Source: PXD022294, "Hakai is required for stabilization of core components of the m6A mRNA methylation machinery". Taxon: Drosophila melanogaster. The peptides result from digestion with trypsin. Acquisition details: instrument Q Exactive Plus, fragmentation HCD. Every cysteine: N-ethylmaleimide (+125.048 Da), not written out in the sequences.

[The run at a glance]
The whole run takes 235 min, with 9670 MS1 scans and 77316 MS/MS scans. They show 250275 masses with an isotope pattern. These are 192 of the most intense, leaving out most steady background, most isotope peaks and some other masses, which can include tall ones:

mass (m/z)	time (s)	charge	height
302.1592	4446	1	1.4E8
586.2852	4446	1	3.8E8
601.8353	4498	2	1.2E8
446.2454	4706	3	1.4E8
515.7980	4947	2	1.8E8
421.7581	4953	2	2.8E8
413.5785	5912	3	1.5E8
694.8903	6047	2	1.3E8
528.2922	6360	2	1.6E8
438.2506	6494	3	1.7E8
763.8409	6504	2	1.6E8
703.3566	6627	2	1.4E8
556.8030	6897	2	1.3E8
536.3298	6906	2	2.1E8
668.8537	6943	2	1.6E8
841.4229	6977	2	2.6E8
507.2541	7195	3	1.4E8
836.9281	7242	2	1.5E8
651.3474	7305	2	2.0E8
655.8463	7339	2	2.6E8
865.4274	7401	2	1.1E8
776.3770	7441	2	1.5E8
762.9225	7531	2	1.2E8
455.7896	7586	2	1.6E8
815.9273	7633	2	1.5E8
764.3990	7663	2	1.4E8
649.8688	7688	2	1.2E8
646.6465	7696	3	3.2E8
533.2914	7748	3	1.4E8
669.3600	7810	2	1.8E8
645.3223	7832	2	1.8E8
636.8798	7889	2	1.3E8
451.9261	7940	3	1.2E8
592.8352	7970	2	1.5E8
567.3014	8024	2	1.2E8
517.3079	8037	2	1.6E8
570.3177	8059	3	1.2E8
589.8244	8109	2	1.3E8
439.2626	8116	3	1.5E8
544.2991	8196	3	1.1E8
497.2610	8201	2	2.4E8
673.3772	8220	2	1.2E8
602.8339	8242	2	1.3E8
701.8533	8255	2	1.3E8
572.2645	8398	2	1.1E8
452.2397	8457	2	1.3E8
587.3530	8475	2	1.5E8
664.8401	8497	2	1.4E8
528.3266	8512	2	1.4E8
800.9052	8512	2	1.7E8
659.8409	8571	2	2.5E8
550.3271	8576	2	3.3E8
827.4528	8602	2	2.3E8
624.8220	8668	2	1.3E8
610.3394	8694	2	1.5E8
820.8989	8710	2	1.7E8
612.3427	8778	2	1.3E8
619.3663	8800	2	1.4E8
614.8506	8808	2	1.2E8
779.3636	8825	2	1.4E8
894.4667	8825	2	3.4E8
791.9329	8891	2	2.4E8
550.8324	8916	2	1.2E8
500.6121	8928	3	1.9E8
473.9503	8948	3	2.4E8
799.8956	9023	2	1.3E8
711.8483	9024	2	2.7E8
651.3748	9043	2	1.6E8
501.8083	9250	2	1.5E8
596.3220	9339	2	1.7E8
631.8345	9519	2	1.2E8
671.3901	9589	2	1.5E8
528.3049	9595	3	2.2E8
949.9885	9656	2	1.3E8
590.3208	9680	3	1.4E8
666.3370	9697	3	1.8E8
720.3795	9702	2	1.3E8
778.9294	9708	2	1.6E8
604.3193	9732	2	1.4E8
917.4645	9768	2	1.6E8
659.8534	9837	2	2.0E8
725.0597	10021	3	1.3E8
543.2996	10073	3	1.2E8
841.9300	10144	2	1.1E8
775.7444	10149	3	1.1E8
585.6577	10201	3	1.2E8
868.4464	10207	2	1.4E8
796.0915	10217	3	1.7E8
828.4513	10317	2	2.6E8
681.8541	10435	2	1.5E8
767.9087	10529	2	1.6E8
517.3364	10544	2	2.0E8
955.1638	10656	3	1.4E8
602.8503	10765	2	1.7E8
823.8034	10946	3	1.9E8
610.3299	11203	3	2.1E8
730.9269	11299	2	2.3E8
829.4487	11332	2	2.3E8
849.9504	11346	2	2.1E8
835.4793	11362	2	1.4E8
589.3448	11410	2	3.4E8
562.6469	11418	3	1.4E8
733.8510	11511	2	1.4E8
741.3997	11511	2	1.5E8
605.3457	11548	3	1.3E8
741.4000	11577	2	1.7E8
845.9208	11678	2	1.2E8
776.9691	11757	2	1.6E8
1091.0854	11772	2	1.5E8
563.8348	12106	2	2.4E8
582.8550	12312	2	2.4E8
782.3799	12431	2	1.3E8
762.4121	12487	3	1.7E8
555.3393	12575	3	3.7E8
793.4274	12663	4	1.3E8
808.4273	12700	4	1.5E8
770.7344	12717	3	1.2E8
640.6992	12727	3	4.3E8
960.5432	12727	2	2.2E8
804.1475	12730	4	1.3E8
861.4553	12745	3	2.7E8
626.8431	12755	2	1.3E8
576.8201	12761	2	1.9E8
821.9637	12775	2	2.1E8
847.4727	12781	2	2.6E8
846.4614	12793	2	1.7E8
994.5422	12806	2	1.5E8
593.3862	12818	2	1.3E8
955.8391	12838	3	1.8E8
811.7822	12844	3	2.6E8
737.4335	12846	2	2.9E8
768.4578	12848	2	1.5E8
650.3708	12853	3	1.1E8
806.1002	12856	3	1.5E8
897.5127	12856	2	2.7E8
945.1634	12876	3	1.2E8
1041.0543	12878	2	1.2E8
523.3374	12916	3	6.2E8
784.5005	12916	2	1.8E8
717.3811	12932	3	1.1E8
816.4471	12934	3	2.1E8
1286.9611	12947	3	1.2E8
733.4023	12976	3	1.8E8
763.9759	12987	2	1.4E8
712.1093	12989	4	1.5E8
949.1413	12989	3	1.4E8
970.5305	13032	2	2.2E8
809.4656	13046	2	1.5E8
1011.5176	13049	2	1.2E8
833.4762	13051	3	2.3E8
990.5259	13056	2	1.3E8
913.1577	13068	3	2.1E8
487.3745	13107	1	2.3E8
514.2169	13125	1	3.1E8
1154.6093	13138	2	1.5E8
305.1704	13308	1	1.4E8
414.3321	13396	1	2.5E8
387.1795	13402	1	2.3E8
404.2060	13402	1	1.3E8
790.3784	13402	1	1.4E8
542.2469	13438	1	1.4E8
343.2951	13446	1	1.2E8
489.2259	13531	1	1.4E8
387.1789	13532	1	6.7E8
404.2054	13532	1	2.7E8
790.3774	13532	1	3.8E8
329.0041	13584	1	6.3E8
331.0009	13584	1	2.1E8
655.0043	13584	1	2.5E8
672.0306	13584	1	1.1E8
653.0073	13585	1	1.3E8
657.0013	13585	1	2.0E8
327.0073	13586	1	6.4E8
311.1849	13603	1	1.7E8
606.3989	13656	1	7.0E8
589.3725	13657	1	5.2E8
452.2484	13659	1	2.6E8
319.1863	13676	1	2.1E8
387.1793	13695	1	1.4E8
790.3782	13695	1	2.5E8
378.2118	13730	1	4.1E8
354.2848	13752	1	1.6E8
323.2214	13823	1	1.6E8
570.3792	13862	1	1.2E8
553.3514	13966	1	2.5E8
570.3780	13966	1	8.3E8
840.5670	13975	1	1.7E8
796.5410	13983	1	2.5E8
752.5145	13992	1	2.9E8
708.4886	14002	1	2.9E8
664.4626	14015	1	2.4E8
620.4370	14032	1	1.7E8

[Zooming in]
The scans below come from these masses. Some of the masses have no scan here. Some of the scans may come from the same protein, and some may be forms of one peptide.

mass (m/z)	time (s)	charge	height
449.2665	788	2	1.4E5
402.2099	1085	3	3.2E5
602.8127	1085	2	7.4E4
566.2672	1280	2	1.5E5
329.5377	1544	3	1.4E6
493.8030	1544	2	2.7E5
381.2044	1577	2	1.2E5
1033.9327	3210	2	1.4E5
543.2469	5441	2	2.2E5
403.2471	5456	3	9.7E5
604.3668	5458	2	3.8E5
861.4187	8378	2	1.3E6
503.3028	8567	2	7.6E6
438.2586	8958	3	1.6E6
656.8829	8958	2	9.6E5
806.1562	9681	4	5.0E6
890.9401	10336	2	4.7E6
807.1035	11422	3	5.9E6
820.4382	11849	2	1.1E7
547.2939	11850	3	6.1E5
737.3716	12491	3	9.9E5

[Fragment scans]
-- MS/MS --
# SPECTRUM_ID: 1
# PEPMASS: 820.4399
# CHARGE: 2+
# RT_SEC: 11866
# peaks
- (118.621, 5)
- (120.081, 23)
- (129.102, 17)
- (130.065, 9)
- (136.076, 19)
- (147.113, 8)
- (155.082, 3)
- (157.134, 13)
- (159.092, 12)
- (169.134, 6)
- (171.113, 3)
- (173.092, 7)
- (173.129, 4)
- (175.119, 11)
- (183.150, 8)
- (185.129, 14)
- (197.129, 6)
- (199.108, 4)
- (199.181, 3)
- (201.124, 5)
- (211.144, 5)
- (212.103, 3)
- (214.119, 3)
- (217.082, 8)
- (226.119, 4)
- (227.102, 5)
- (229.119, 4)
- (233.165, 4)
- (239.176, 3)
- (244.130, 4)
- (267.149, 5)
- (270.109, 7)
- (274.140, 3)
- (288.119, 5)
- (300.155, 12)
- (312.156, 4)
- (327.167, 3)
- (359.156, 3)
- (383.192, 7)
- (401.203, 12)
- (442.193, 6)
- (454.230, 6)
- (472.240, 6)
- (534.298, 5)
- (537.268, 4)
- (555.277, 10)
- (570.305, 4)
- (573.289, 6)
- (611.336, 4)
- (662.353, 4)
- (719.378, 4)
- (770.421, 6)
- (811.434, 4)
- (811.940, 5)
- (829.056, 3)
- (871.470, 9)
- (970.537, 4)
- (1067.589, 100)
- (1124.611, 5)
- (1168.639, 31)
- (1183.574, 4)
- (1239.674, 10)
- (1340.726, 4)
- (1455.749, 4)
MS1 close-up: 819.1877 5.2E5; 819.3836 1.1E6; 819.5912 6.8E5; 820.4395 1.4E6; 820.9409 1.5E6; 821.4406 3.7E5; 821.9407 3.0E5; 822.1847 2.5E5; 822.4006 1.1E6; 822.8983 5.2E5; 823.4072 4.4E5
Candidate: ALDTATPVTSIFFTR [high]
Peak identities: y1 at 175.119, y4 at 570.305, y6 at 770.421, y7 at 871.470, y8 at 970.537, y9 at 1067.589, y9++ at 534.298, y10 at 1168.639, y11 at 1239.674, y12 at 1340.726, y13 at 1455.749, b2 at 185.129, b3 at 300.155, b4 at 401.203, b5 at 472.240, b6 at 573.289, y11-H2O++ at 611.336, y12-NH3++ at 662.353, y13-H2O++ at 719.378, b4-H2O at 383.192, b5-H2O at 454.230, b6-H2O at 555.277, a2 at 157.134, parent-H2O++ at 811.434, internal TA-H2O at 155.082, internal PV-CO at 169.134, internal TP-CO at 171.113, internal TA at 173.092, internal VT-CO at 173.129, internal PV at 197.129, internal TP at 199.108, internal VT at 201.124, internal DT at 217.082, internal LD at 229.119, internal DTA-H2O at 270.109, internal TAT at 274.140, internal DTA at 288.119, immonium F at 120.081, parent-H2O++ M+1 at 811.940

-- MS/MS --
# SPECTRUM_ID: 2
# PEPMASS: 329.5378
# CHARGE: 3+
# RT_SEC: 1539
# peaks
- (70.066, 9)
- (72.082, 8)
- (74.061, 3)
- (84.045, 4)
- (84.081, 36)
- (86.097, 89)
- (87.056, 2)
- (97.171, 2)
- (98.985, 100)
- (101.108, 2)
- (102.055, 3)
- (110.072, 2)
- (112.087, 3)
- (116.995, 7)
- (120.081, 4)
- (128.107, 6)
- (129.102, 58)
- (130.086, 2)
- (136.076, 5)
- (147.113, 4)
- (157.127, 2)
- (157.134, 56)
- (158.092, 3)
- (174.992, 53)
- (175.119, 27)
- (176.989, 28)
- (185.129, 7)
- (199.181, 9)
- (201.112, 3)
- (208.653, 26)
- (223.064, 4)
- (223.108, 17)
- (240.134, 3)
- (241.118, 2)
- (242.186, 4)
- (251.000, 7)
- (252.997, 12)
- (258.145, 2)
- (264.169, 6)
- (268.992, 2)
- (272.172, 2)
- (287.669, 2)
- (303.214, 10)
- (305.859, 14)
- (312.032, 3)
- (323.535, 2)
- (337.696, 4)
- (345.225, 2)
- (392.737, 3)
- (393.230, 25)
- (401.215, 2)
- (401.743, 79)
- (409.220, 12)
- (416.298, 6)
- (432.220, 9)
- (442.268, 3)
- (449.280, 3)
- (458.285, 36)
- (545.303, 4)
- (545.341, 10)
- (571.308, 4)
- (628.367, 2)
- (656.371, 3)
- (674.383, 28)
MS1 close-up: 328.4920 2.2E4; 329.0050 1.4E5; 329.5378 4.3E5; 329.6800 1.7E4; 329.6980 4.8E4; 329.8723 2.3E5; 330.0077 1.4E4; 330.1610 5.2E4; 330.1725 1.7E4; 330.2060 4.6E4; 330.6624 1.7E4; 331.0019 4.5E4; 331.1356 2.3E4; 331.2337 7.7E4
Candidate: ALKEELKR [high]
Peak identities: y1 at 175.119, y2 at 303.214, y3 at 416.298, y3++ at 208.653, y4 at 545.341, y5 at 674.383, y5++ at 337.696, y6++ at 401.743, y7++ at 458.285, y7+++ at 305.859, b2 at 185.129, b4 at 442.268, b5 at 571.308, y1-NH3 at 158.092, y4-H2O++ at 264.169, y5-H2O at 656.371, y6-H2O++ at 392.737, y6-NH3++ at 393.230, y7-H2O++ at 449.280, a2 at 157.134, parent-H2O+++ at 323.535, internal KE-H2O at 240.134, internal LK at 242.186, internal KE at 258.145, immonium E-H2O at 84.045, immonium K-NH3 at 84.081, immonium L/I at 86.097, immonium K at 101.108, immonium E at 102.055, immonium R-NH3 at 112.087

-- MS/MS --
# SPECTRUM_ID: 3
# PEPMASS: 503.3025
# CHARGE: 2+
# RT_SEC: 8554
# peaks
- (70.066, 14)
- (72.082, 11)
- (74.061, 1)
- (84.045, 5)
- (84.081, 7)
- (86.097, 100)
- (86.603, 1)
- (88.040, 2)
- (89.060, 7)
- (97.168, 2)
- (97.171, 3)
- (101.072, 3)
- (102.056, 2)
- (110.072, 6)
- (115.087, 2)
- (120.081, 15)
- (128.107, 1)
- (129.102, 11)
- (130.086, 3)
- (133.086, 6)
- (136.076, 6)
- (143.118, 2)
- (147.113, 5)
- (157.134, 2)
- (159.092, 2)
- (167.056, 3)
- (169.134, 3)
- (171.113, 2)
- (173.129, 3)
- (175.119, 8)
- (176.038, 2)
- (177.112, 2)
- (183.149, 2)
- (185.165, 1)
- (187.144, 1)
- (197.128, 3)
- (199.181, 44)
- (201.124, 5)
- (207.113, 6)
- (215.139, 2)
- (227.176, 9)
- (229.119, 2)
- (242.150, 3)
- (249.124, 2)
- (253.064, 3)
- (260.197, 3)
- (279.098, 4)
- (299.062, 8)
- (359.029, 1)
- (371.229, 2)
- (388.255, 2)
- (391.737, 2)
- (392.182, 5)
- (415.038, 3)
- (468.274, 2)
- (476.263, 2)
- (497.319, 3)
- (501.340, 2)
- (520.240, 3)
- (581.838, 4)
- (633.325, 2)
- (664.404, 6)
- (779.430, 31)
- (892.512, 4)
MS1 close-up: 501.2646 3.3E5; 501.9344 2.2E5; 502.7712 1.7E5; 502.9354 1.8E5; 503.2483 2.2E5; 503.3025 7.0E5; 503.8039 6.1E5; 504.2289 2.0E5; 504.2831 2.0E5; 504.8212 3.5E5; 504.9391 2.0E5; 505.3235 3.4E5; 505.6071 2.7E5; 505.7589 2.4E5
Candidate: LIDYLQLK [high]
Peak identities: y1 at 147.113, y2 at 260.197, y3 at 388.255, y4 at 501.340, y5 at 664.404, y6 at 779.430, y7 at 892.512, b2 at 227.176, y1-H2O at 129.102, y1-NH3 at 130.086, y3-NH3 at 371.229, a2 at 199.181, internal ID-CO at 201.124, internal ID at 229.119, internal LQ at 242.150, internal DY at 279.098, internal IDY at 392.182, internal DYLQ at 520.240, immonium Q-NH3 at 84.045, immonium K-NH3 at 84.081, immonium L/I at 86.097, immonium D at 88.040, immonium Q at 101.072, immonium Y at 136.076

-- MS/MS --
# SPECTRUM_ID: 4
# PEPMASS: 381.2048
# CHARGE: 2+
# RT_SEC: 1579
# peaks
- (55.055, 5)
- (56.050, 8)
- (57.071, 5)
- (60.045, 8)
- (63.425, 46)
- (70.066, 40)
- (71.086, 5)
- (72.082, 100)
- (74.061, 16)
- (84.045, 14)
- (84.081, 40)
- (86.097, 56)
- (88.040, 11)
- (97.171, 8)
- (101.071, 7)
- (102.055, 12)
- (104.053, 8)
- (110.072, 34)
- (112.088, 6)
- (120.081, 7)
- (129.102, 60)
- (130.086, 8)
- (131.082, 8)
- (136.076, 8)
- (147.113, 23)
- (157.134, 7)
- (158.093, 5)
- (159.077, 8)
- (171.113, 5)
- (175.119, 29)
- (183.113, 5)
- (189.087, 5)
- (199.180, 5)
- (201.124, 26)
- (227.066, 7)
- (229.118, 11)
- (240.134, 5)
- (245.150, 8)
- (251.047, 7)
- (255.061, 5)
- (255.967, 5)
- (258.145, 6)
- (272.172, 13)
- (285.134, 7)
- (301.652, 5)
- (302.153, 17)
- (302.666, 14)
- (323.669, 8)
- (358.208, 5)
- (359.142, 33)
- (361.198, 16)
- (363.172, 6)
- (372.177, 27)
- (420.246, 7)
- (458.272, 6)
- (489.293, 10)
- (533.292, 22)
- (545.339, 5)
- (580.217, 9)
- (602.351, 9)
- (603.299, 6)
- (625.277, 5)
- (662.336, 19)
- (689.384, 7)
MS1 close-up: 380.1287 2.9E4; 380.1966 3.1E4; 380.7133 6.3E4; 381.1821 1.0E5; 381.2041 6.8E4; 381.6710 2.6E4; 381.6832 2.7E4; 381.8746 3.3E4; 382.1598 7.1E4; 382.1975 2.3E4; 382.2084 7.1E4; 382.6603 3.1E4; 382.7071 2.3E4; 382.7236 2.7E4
Candidate: VEDLSAK [fairly high]
Peak identities: y1 at 147.113, y5 at 533.292, y6 at 662.336, b2 at 229.118, y1-H2O at 129.102, y1-NH3 at 130.086, y5-H2O++ at 258.145, a2 at 201.124, immonium S at 60.045, immonium V at 72.082, immonium E-H2O at 84.045, immonium K-NH3 at 84.081, immonium L/I at 86.097, immonium D at 88.040, immonium E at 102.055

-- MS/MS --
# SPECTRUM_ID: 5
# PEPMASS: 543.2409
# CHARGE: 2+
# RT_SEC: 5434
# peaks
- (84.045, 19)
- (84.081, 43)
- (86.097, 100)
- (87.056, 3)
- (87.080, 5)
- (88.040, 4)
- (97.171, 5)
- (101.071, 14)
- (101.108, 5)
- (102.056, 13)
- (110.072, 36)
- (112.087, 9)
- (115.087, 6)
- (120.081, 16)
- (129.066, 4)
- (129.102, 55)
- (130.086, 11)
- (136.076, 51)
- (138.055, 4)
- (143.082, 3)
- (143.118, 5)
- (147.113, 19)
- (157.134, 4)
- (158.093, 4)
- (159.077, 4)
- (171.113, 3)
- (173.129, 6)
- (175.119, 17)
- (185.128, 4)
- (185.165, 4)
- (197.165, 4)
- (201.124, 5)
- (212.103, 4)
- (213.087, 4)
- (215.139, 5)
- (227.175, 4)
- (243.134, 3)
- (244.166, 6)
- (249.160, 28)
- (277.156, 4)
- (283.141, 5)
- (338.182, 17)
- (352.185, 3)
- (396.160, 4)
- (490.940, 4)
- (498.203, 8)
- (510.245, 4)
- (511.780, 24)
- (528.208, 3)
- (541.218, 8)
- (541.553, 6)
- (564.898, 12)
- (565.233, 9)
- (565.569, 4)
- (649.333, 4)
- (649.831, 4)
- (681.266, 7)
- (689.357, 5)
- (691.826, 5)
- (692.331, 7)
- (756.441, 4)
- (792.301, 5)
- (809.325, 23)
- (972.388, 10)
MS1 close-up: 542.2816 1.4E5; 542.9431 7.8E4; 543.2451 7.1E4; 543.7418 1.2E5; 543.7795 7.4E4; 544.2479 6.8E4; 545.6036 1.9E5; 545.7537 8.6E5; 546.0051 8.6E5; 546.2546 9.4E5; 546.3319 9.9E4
Candidate: LYQCDYR [high]
Peak identities: y1 at 175.119, y2 at 338.182, y4 at 681.266, y5 at 809.325, y6 at 972.388, b2 at 277.156, y1-NH3 at 158.093, y5-NH3 at 792.301, y5-H2O++ at 396.160, a2 at 249.160, immonium Q-NH3 at 84.045, immonium L/I at 86.097, immonium D at 88.040, immonium Q at 101.071, immonium R-NH3 at 112.087, immonium Y at 136.076

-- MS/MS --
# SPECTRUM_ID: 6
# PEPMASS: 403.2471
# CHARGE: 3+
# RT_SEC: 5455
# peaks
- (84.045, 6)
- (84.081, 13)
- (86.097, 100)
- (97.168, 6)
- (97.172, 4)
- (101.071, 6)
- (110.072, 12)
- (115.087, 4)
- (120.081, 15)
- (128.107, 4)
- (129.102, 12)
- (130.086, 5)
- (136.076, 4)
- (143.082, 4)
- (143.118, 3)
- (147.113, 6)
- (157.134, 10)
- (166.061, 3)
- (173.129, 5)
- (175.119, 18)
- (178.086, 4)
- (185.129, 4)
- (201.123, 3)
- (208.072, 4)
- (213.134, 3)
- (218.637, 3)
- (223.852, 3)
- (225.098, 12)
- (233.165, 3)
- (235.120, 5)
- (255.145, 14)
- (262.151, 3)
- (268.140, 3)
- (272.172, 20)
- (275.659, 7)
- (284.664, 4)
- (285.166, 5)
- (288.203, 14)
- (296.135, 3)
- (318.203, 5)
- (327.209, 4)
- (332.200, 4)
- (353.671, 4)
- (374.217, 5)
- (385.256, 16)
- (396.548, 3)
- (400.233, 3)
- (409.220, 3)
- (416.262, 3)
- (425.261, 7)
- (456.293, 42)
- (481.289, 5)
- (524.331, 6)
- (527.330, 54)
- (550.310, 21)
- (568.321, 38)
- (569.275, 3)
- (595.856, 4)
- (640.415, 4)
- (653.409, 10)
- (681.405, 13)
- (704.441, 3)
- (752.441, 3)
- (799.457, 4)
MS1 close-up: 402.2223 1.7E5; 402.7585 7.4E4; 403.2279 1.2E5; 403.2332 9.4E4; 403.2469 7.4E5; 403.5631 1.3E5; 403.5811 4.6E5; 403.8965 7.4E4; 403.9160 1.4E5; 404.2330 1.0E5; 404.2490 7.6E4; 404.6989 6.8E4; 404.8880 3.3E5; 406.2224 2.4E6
Candidate: QRPVSIAALPR [high]
Peak identities: y1 at 175.119, y2 at 272.172, y3 at 385.256, y4 at 456.293, y5 at 527.330, y6 at 640.415, b2 at 285.166, b4 at 481.289, b5 at 568.321, b5++ at 284.664, b6 at 681.405, b7 at 752.441, y2-NH3 at 255.145, b2-NH3 at 268.140, b5-H2O at 550.310, b5-H2O++ at 275.659, b6-H2O++ at 332.200, a1 at 101.071, a6 at 653.409, internal AA-CO at 115.087, internal AA at 143.082, internal IA-CO at 157.134, internal SI-CO at 173.129, internal IA at 185.129, internal SI at 201.123, immonium Q-NH3 at 84.045, immonium L/I at 86.097

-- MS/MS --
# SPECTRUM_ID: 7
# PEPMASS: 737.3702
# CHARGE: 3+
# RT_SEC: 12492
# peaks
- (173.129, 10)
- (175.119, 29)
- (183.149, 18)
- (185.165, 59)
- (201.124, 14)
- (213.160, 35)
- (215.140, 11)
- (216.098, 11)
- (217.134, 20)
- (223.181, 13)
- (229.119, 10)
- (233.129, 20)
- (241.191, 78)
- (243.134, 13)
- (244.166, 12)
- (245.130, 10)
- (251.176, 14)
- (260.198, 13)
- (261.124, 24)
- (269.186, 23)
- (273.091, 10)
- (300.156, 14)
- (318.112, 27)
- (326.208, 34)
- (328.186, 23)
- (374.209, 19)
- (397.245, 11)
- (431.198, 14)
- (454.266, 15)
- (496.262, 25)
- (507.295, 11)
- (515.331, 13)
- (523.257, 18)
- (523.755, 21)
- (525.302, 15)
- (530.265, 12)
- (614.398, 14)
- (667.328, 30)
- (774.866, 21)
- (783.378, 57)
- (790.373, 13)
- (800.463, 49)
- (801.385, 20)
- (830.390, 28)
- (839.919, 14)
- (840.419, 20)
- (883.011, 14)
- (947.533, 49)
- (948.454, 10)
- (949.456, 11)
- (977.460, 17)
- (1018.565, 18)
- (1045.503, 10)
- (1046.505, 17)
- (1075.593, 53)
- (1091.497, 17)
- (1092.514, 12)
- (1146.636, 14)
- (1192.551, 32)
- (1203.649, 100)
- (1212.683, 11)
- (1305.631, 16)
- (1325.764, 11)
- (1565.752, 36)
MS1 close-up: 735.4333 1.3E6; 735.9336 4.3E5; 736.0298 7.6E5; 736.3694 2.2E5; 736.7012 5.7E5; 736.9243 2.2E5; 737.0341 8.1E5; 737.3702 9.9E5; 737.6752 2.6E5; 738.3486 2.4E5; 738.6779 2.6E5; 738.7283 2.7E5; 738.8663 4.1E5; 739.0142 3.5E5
Candidate: VLDAMLPYLTNFYGNPHSR as its M+2 isotope [high]
Peak identities: y1 at 175.119, y4 at 496.262, y6 at 667.328, y7 at 830.390, y8 at 977.460, y9 at 1091.497, y10 at 1192.551, y11 at 1305.631, y13 at 1565.752, y13++ at 783.378, y14++ at 839.919, b2 at 213.160, b3 at 328.186, b5 at 530.265, y13-NH3++ at 774.866, y18-NH3++ at 1046.505, a2 at 185.165, internal LDA at 300.156, internal DAM at 318.112, internal LPY at 374.209, internal LDAM at 431.198, y14++ M+1 at 840.419

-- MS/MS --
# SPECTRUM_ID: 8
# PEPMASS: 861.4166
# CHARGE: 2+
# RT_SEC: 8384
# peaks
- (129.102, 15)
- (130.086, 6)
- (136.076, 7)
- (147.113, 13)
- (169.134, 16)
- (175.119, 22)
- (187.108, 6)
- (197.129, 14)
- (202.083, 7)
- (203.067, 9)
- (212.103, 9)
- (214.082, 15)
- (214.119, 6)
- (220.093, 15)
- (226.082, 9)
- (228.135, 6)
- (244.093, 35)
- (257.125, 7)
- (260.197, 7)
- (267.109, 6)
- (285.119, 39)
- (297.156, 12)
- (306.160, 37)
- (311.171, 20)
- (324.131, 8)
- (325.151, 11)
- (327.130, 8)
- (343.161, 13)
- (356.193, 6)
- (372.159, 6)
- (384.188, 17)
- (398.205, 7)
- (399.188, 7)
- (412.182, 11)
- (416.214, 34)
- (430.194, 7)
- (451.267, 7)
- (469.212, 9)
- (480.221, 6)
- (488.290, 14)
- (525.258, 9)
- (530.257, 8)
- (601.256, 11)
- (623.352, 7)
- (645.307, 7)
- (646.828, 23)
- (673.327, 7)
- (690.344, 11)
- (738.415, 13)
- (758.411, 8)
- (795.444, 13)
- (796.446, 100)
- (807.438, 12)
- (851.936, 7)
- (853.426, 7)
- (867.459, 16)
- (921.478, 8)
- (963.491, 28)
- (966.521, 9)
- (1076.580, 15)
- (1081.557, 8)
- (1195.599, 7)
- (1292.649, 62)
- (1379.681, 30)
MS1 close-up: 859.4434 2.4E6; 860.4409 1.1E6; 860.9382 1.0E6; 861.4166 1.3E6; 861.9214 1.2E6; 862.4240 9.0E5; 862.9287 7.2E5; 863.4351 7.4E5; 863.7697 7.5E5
Candidate: ENVSPNDVESSILYR [high]
Peak identities: y1 at 175.119, y3 at 451.267, y6 at 738.415, y7 at 867.459, y8 at 966.521, y9 at 1081.557, y10 at 1195.599, y11 at 1292.649, y11++ at 646.828, y12 at 1379.681, y12++ at 690.344, b2 at 244.093, b3 at 343.161, b4 at 430.194, b2-H2O at 226.082, b3-H2O at 325.151, b4-H2O at 412.182, internal PND at 327.130, internal NVSP at 398.205, immonium Y at 136.076

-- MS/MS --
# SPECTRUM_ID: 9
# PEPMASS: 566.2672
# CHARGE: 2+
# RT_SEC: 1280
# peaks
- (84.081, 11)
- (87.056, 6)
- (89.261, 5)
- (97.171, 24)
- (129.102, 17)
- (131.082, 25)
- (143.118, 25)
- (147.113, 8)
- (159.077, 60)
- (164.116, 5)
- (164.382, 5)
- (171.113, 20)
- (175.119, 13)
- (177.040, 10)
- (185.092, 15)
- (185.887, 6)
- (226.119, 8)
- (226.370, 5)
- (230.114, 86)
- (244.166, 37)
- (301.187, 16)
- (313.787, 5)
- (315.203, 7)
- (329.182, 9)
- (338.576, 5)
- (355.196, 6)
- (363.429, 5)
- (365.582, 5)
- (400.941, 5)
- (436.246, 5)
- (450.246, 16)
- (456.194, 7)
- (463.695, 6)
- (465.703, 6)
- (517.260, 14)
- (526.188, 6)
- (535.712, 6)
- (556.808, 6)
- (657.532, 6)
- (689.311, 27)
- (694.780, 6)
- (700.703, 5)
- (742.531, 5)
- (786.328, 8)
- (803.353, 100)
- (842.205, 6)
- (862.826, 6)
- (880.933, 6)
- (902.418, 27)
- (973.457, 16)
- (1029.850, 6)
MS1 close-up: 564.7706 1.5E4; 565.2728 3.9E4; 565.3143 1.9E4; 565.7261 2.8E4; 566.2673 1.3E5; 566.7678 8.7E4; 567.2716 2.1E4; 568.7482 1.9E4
Candidate: SAAVNGDSDAPK [high]
Peak identities: y1 at 147.113, y2 at 244.166, y3 at 315.203, y5 at 517.260, y7 at 689.311, y8 at 803.353, y9 at 902.418, y10 at 973.457, b2 at 159.077, b3 at 230.114, b4 at 329.182, y1-H2O at 129.102, y8-NH3 at 786.328, a2 at 131.082, a4 at 301.187, internal AV-CO at 143.118, internal AV at 171.113, immonium K-NH3 at 84.081, immonium N at 87.056

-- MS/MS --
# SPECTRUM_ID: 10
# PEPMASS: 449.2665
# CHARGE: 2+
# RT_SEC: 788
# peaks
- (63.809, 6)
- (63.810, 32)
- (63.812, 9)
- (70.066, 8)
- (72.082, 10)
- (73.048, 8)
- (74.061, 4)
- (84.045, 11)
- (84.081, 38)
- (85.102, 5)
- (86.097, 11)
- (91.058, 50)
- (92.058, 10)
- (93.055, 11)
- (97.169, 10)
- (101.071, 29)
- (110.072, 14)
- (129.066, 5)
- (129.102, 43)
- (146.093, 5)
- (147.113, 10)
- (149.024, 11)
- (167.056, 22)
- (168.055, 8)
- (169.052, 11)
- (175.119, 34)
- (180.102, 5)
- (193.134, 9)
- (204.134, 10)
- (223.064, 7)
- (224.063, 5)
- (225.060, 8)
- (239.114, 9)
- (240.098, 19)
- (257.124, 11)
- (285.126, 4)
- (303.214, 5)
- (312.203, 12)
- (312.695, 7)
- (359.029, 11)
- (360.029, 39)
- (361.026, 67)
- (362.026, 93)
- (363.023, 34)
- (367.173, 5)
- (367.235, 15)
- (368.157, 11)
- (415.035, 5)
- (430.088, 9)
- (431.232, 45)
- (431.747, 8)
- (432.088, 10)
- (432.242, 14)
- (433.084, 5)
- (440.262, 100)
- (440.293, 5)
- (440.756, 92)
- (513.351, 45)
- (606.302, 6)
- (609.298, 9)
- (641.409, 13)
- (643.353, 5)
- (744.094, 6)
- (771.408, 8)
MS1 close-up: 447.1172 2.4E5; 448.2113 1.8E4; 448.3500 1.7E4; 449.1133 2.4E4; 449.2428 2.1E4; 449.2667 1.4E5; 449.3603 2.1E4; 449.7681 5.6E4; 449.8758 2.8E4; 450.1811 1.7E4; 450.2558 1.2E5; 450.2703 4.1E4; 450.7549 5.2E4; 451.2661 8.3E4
Candidate: QQQPLKR [fairly high]
Peak identities: y1 at 175.119, y2 at 303.214, y4 at 513.351, y5 at 641.409, b2 at 257.124, y5-NH3++ at 312.695, b2-H2O at 239.114, b2-NH3 at 240.098, b3-H2O at 367.173, b3-NH3 at 368.157, a1 at 101.071, parent-H2O++ at 440.262, parent-NH3++ at 440.756, immonium P at 70.066, immonium Q-NH3 at 84.045, immonium K-NH3 at 84.081, immonium L/I at 86.097

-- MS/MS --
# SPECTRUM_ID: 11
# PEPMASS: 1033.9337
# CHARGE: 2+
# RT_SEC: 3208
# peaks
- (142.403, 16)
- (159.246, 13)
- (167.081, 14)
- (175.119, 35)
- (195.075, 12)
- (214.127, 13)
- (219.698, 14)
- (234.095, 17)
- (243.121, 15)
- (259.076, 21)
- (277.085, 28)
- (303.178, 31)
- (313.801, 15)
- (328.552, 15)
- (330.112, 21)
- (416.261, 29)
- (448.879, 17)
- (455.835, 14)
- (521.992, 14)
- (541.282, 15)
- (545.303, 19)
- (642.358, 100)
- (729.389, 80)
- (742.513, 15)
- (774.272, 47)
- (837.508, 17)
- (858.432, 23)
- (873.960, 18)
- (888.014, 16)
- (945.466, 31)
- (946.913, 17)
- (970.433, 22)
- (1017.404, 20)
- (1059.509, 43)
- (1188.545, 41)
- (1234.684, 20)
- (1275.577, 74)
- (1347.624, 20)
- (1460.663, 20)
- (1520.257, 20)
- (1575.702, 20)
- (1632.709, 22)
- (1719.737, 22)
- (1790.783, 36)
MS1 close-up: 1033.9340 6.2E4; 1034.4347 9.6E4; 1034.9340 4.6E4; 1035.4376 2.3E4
Candidate: EM[Oxidation]ASGDNASENSESPELQR [high]
Peak identities: y1 at 175.119, y2 at 303.178, y3 at 416.261, y4 at 545.303, y5 at 642.358, y6 at 729.389, y7 at 858.432, y8 at 945.466, y9 at 1059.509, y10 at 1188.545, y11 at 1275.577, y13 at 1460.663, y14 at 1575.702, y15 at 1632.709, y16 at 1719.737, y17 at 1790.783, b2 at 277.085, b2-H2O at 259.076, b3-H2O at 330.112, b8-H2O at 774.272

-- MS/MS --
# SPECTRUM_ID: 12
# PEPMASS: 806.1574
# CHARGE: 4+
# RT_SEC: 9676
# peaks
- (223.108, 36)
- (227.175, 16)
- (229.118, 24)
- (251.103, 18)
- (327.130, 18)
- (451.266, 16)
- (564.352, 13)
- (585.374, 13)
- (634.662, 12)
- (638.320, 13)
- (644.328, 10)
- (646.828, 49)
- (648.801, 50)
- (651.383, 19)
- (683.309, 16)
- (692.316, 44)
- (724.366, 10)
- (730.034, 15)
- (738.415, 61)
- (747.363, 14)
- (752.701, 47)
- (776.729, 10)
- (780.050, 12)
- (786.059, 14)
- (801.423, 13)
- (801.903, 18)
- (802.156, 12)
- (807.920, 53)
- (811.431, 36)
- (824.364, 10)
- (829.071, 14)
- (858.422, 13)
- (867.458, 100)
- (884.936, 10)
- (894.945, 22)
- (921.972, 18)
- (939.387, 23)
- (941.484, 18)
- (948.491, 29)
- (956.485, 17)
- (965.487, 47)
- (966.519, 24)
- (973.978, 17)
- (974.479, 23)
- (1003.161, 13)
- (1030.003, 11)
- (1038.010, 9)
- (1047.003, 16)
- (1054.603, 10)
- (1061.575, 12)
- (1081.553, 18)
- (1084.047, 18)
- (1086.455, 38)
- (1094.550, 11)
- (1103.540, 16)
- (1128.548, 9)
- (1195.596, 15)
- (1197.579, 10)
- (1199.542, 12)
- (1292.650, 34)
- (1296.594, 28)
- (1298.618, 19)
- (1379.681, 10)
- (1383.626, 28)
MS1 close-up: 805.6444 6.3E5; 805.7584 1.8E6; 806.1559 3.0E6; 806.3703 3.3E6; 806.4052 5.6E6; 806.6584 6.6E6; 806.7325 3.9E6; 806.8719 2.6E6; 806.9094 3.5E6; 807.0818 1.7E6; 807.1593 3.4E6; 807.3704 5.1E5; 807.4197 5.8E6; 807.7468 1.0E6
Relative to scan 8, the neutral mass is about 1499.78 Da heavier. Shared peaks include that scan's y6, y7, y8, y9, y10, y11, y11++ and y12.
Candidate: TLADKLFGSSHTNKENVSPNDVESSILYR [fairly high]
Peak identities: y3 at 451.266, y4 at 564.352, y5 at 651.383, y6 at 738.415, y7 at 867.458, y8 at 966.519, y9 at 1081.553, y10 at 1195.596, y11 at 1292.650, y11++ at 646.828, y12 at 1379.681, y27+++ at 1003.161, b17++ at 921.972, b18++ at 965.487, b21++ at 1128.548, b21+++ at 752.701, y11-NH3++ at 638.320, y17-NH3++ at 973.978, b18-H2O++ at 956.485, parent-NH3++++ at 801.903, internal PND at 327.130, parent-NH3++++ M+1 at 802.156, y17-NH3++ M+1 at 974.479

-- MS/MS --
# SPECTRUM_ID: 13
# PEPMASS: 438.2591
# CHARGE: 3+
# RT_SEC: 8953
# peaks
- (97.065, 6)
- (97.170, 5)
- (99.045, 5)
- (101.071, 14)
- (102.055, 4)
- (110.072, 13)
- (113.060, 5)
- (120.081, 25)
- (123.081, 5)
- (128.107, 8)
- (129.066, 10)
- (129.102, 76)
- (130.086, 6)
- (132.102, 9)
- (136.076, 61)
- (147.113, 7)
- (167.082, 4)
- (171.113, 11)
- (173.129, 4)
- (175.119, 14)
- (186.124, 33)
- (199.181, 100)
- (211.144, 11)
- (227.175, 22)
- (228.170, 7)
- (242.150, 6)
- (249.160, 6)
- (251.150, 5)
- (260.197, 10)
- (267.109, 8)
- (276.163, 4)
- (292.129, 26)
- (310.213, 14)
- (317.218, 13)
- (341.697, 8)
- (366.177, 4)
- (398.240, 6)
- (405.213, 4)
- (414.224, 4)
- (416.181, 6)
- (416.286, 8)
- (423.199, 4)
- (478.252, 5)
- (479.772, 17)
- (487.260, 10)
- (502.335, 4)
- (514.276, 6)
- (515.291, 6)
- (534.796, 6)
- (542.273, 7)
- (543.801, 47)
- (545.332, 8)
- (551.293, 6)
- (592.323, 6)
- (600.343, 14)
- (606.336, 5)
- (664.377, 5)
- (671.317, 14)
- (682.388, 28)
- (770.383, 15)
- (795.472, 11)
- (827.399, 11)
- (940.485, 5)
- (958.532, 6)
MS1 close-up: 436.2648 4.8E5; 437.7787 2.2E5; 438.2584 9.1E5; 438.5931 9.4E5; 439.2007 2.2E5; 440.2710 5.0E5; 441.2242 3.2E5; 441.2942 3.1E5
Candidate: LLGAYLHEVGKL [high]
Peak identities: y1 at 132.102, y2 at 260.197, y3 at 317.218, y4 at 416.286, y5 at 545.332, y6 at 682.388, y6++ at 341.697, y7 at 795.472, y7++ at 398.240, y8 at 958.532, y8++ at 479.772, y9++ at 515.291, y10++ at 543.801, y11++ at 600.343, b2 at 227.175, y6-H2O at 664.377, y10-H2O++ at 534.796, a2 at 199.181, internal GA-CO at 101.071, internal GA at 129.066, internal LG at 171.113, internal GK at 186.124, internal LGA at 242.150, internal LH at 251.150, internal HE at 267.109, internal GAY at 292.129, internal HEV at 366.177, internal LGAY at 405.213, internal HEVG at 423.199, immonium E at 102.055, immonium H at 110.072, immonium Y at 136.076

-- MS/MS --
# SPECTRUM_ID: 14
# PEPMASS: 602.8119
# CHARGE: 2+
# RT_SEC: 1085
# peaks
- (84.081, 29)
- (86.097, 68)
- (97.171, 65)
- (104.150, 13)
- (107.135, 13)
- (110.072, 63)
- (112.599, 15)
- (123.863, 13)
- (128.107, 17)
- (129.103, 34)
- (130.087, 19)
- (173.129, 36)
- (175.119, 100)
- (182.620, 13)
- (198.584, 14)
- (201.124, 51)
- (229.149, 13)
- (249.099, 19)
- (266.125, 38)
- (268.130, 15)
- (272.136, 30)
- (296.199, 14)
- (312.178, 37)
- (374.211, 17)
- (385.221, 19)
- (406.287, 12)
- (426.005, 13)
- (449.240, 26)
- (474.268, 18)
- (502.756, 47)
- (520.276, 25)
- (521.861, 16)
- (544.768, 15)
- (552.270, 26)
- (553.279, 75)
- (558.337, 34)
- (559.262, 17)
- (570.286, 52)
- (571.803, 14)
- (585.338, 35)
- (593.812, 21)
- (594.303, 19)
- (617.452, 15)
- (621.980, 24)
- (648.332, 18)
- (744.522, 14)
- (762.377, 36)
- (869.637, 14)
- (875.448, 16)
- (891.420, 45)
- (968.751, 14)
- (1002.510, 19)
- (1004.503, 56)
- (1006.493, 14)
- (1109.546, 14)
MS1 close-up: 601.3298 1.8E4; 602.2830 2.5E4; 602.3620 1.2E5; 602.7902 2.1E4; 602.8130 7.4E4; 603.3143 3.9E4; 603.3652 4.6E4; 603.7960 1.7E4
Candidate: VTIENQAHHR [high]
Peak identities: y1 at 175.119, y2 at 312.178, y3 at 449.240, y4 at 520.276, y5 at 648.332, y6 at 762.377, y7 at 891.420, y8 at 1004.503, y8++ at 502.756, y9++ at 553.279, b2 at 201.124, y9-NH3++ at 544.768, b3-H2O at 296.199, a2 at 173.129, parent-H2O++ at 593.812, parent-NH3++ at 594.303, immonium L/I at 86.097, immonium H at 110.072

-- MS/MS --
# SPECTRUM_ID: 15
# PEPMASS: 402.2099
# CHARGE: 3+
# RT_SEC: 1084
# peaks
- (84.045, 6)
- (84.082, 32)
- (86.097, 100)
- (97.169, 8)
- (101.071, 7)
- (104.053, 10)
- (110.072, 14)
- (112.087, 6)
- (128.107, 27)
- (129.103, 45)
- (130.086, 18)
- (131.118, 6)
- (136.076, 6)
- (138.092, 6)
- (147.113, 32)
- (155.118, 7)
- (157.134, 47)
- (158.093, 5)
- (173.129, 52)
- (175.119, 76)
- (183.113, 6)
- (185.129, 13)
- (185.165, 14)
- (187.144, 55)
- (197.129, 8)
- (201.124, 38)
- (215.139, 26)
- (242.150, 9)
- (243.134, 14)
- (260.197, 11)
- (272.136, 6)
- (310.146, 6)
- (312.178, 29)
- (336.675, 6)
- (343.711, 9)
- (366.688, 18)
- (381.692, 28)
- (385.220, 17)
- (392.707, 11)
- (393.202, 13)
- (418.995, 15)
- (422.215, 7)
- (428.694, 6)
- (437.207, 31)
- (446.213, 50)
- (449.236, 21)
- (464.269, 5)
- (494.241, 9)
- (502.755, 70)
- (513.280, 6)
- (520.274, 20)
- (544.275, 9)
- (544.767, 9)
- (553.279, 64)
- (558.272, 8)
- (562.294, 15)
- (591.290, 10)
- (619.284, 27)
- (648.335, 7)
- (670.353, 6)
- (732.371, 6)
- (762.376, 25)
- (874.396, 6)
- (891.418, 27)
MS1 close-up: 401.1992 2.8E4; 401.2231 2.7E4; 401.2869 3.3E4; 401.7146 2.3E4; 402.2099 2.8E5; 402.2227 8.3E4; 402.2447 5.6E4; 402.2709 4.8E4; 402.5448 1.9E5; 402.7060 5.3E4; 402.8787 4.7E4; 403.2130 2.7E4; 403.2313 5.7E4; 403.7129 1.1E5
Same neutral mass as scan 14, in a different charge state and at about the same time. Recurring here: that scan's y2, y3, y4, y5, y6, y7, y8++ and y9++.
Candidate: VTIENQAHHR [high]
Peak identities: y1 at 175.119, y2 at 312.178, y3 at 449.236, y4 at 520.274, y5 at 648.335, y6 at 762.376, y6++ at 381.692, y7 at 891.418, y7++ at 446.213, y8++ at 502.755, y9++ at 553.279, b2 at 201.124, y1-NH3 at 158.093, y7-NH3 at 874.396, y7-H2O++ at 437.207, y8-NH3++ at 494.241, y9-H2O++ at 544.275, y9-NH3++ at 544.767, b2-H2O at 183.113, a2 at 173.129, internal TI-CO at 187.144, internal TI-H2O at 197.129, internal TI at 215.139, internal IE at 243.134, immonium E-H2O at 84.045, immonium L/I at 86.097, immonium Q at 101.071, immonium H at 110.072, immonium R-NH3 at 112.087

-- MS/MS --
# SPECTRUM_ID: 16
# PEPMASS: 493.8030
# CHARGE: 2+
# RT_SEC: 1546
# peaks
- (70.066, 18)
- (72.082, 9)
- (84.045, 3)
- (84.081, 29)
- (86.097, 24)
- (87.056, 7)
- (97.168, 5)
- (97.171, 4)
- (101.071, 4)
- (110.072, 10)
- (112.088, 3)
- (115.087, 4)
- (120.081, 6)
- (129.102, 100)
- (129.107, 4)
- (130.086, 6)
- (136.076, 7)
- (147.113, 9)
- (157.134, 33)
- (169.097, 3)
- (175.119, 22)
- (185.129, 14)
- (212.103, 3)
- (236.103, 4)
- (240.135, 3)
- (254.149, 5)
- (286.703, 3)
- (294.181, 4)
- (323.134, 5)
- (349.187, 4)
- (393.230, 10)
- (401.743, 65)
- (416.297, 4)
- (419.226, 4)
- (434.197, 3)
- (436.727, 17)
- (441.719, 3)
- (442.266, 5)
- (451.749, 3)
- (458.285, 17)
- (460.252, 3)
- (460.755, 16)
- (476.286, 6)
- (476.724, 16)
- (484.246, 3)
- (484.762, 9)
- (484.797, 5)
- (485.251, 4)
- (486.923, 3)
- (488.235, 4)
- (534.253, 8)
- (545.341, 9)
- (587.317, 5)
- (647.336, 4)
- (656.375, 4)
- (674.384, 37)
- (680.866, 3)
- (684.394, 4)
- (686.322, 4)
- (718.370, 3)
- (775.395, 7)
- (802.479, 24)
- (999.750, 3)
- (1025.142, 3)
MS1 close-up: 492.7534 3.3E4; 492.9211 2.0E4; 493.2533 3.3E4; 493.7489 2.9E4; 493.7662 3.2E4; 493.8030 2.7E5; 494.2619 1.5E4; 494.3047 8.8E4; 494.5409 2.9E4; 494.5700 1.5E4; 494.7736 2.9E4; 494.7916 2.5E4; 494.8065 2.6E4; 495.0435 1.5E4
The same neutral mass as scan 2, at another charge and at about the same time. Shared peaks include scan 2's b2, b4, y1, y3, y4, y5, y6++ and y7++.
Candidate: ALKEELKR [high]
Peak identities: y1 at 175.119, y3 at 416.297, y4 at 545.341, y5 at 674.384, y6 at 802.479, y6++ at 401.743, y7++ at 458.285, b2 at 185.129, b4 at 442.266, b6 at 684.394, y5-H2O at 656.375, y6-NH3++ at 393.230, a2 at 157.134, parent-H2O++ at 484.797, immonium E-H2O at 84.045, immonium K-NH3 at 84.081, immonium L/I at 86.097, immonium R-NH3 at 112.088

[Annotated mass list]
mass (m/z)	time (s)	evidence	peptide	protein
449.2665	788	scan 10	QQQPLKR	sti
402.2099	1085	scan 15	VTIENQAHHR	sti
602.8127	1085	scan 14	VTIENQAHHR	sti
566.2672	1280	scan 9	SAAVNGDSDAPK	sti
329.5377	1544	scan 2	ALKEELKR	sti
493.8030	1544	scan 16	ALKEELKR	sti
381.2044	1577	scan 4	VEDLSAK	sti
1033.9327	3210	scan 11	EM[Oxidation]ASGDNASENSESPELQR	sti
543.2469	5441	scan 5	LYQCDYR	sti
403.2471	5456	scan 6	QRPVSIAALPR	sti
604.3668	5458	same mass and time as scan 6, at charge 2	QRPVSIAALPR	sti
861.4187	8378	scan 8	ENVSPNDVESSILYR	sti
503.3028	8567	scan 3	LIDYLQLK	sti
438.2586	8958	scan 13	LLGAYLHEVGKL	Cndp2
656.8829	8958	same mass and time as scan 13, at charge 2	LLGAYLHEVGKL	Cndp2
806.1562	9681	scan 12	TLADKLFGSSHTNKENVSPNDVESSILYR	sti
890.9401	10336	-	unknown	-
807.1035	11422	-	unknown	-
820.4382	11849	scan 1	ALDTATPVTSIFFTR	sti
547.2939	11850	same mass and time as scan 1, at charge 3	ALDTATPVTSIFFTR	sti
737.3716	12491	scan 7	VLDAMLPYLTNFYGNPHSR as its M+2 isotope	Nfs1

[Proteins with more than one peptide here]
- Scans 1, 2, 3, 4, 5, 6, 8, 9, 10, 11, 12, 14, 15 and 16: 12 peptides of non-specific serine/threonine protein kinase (sti, M9PI41). These scans cover residues 1250-1264, 1268-1304, 1331-1353, 1358-1364, 1381-1390, 1561-1567, 1644-1658 and 1767-1785 of its 1858 residues.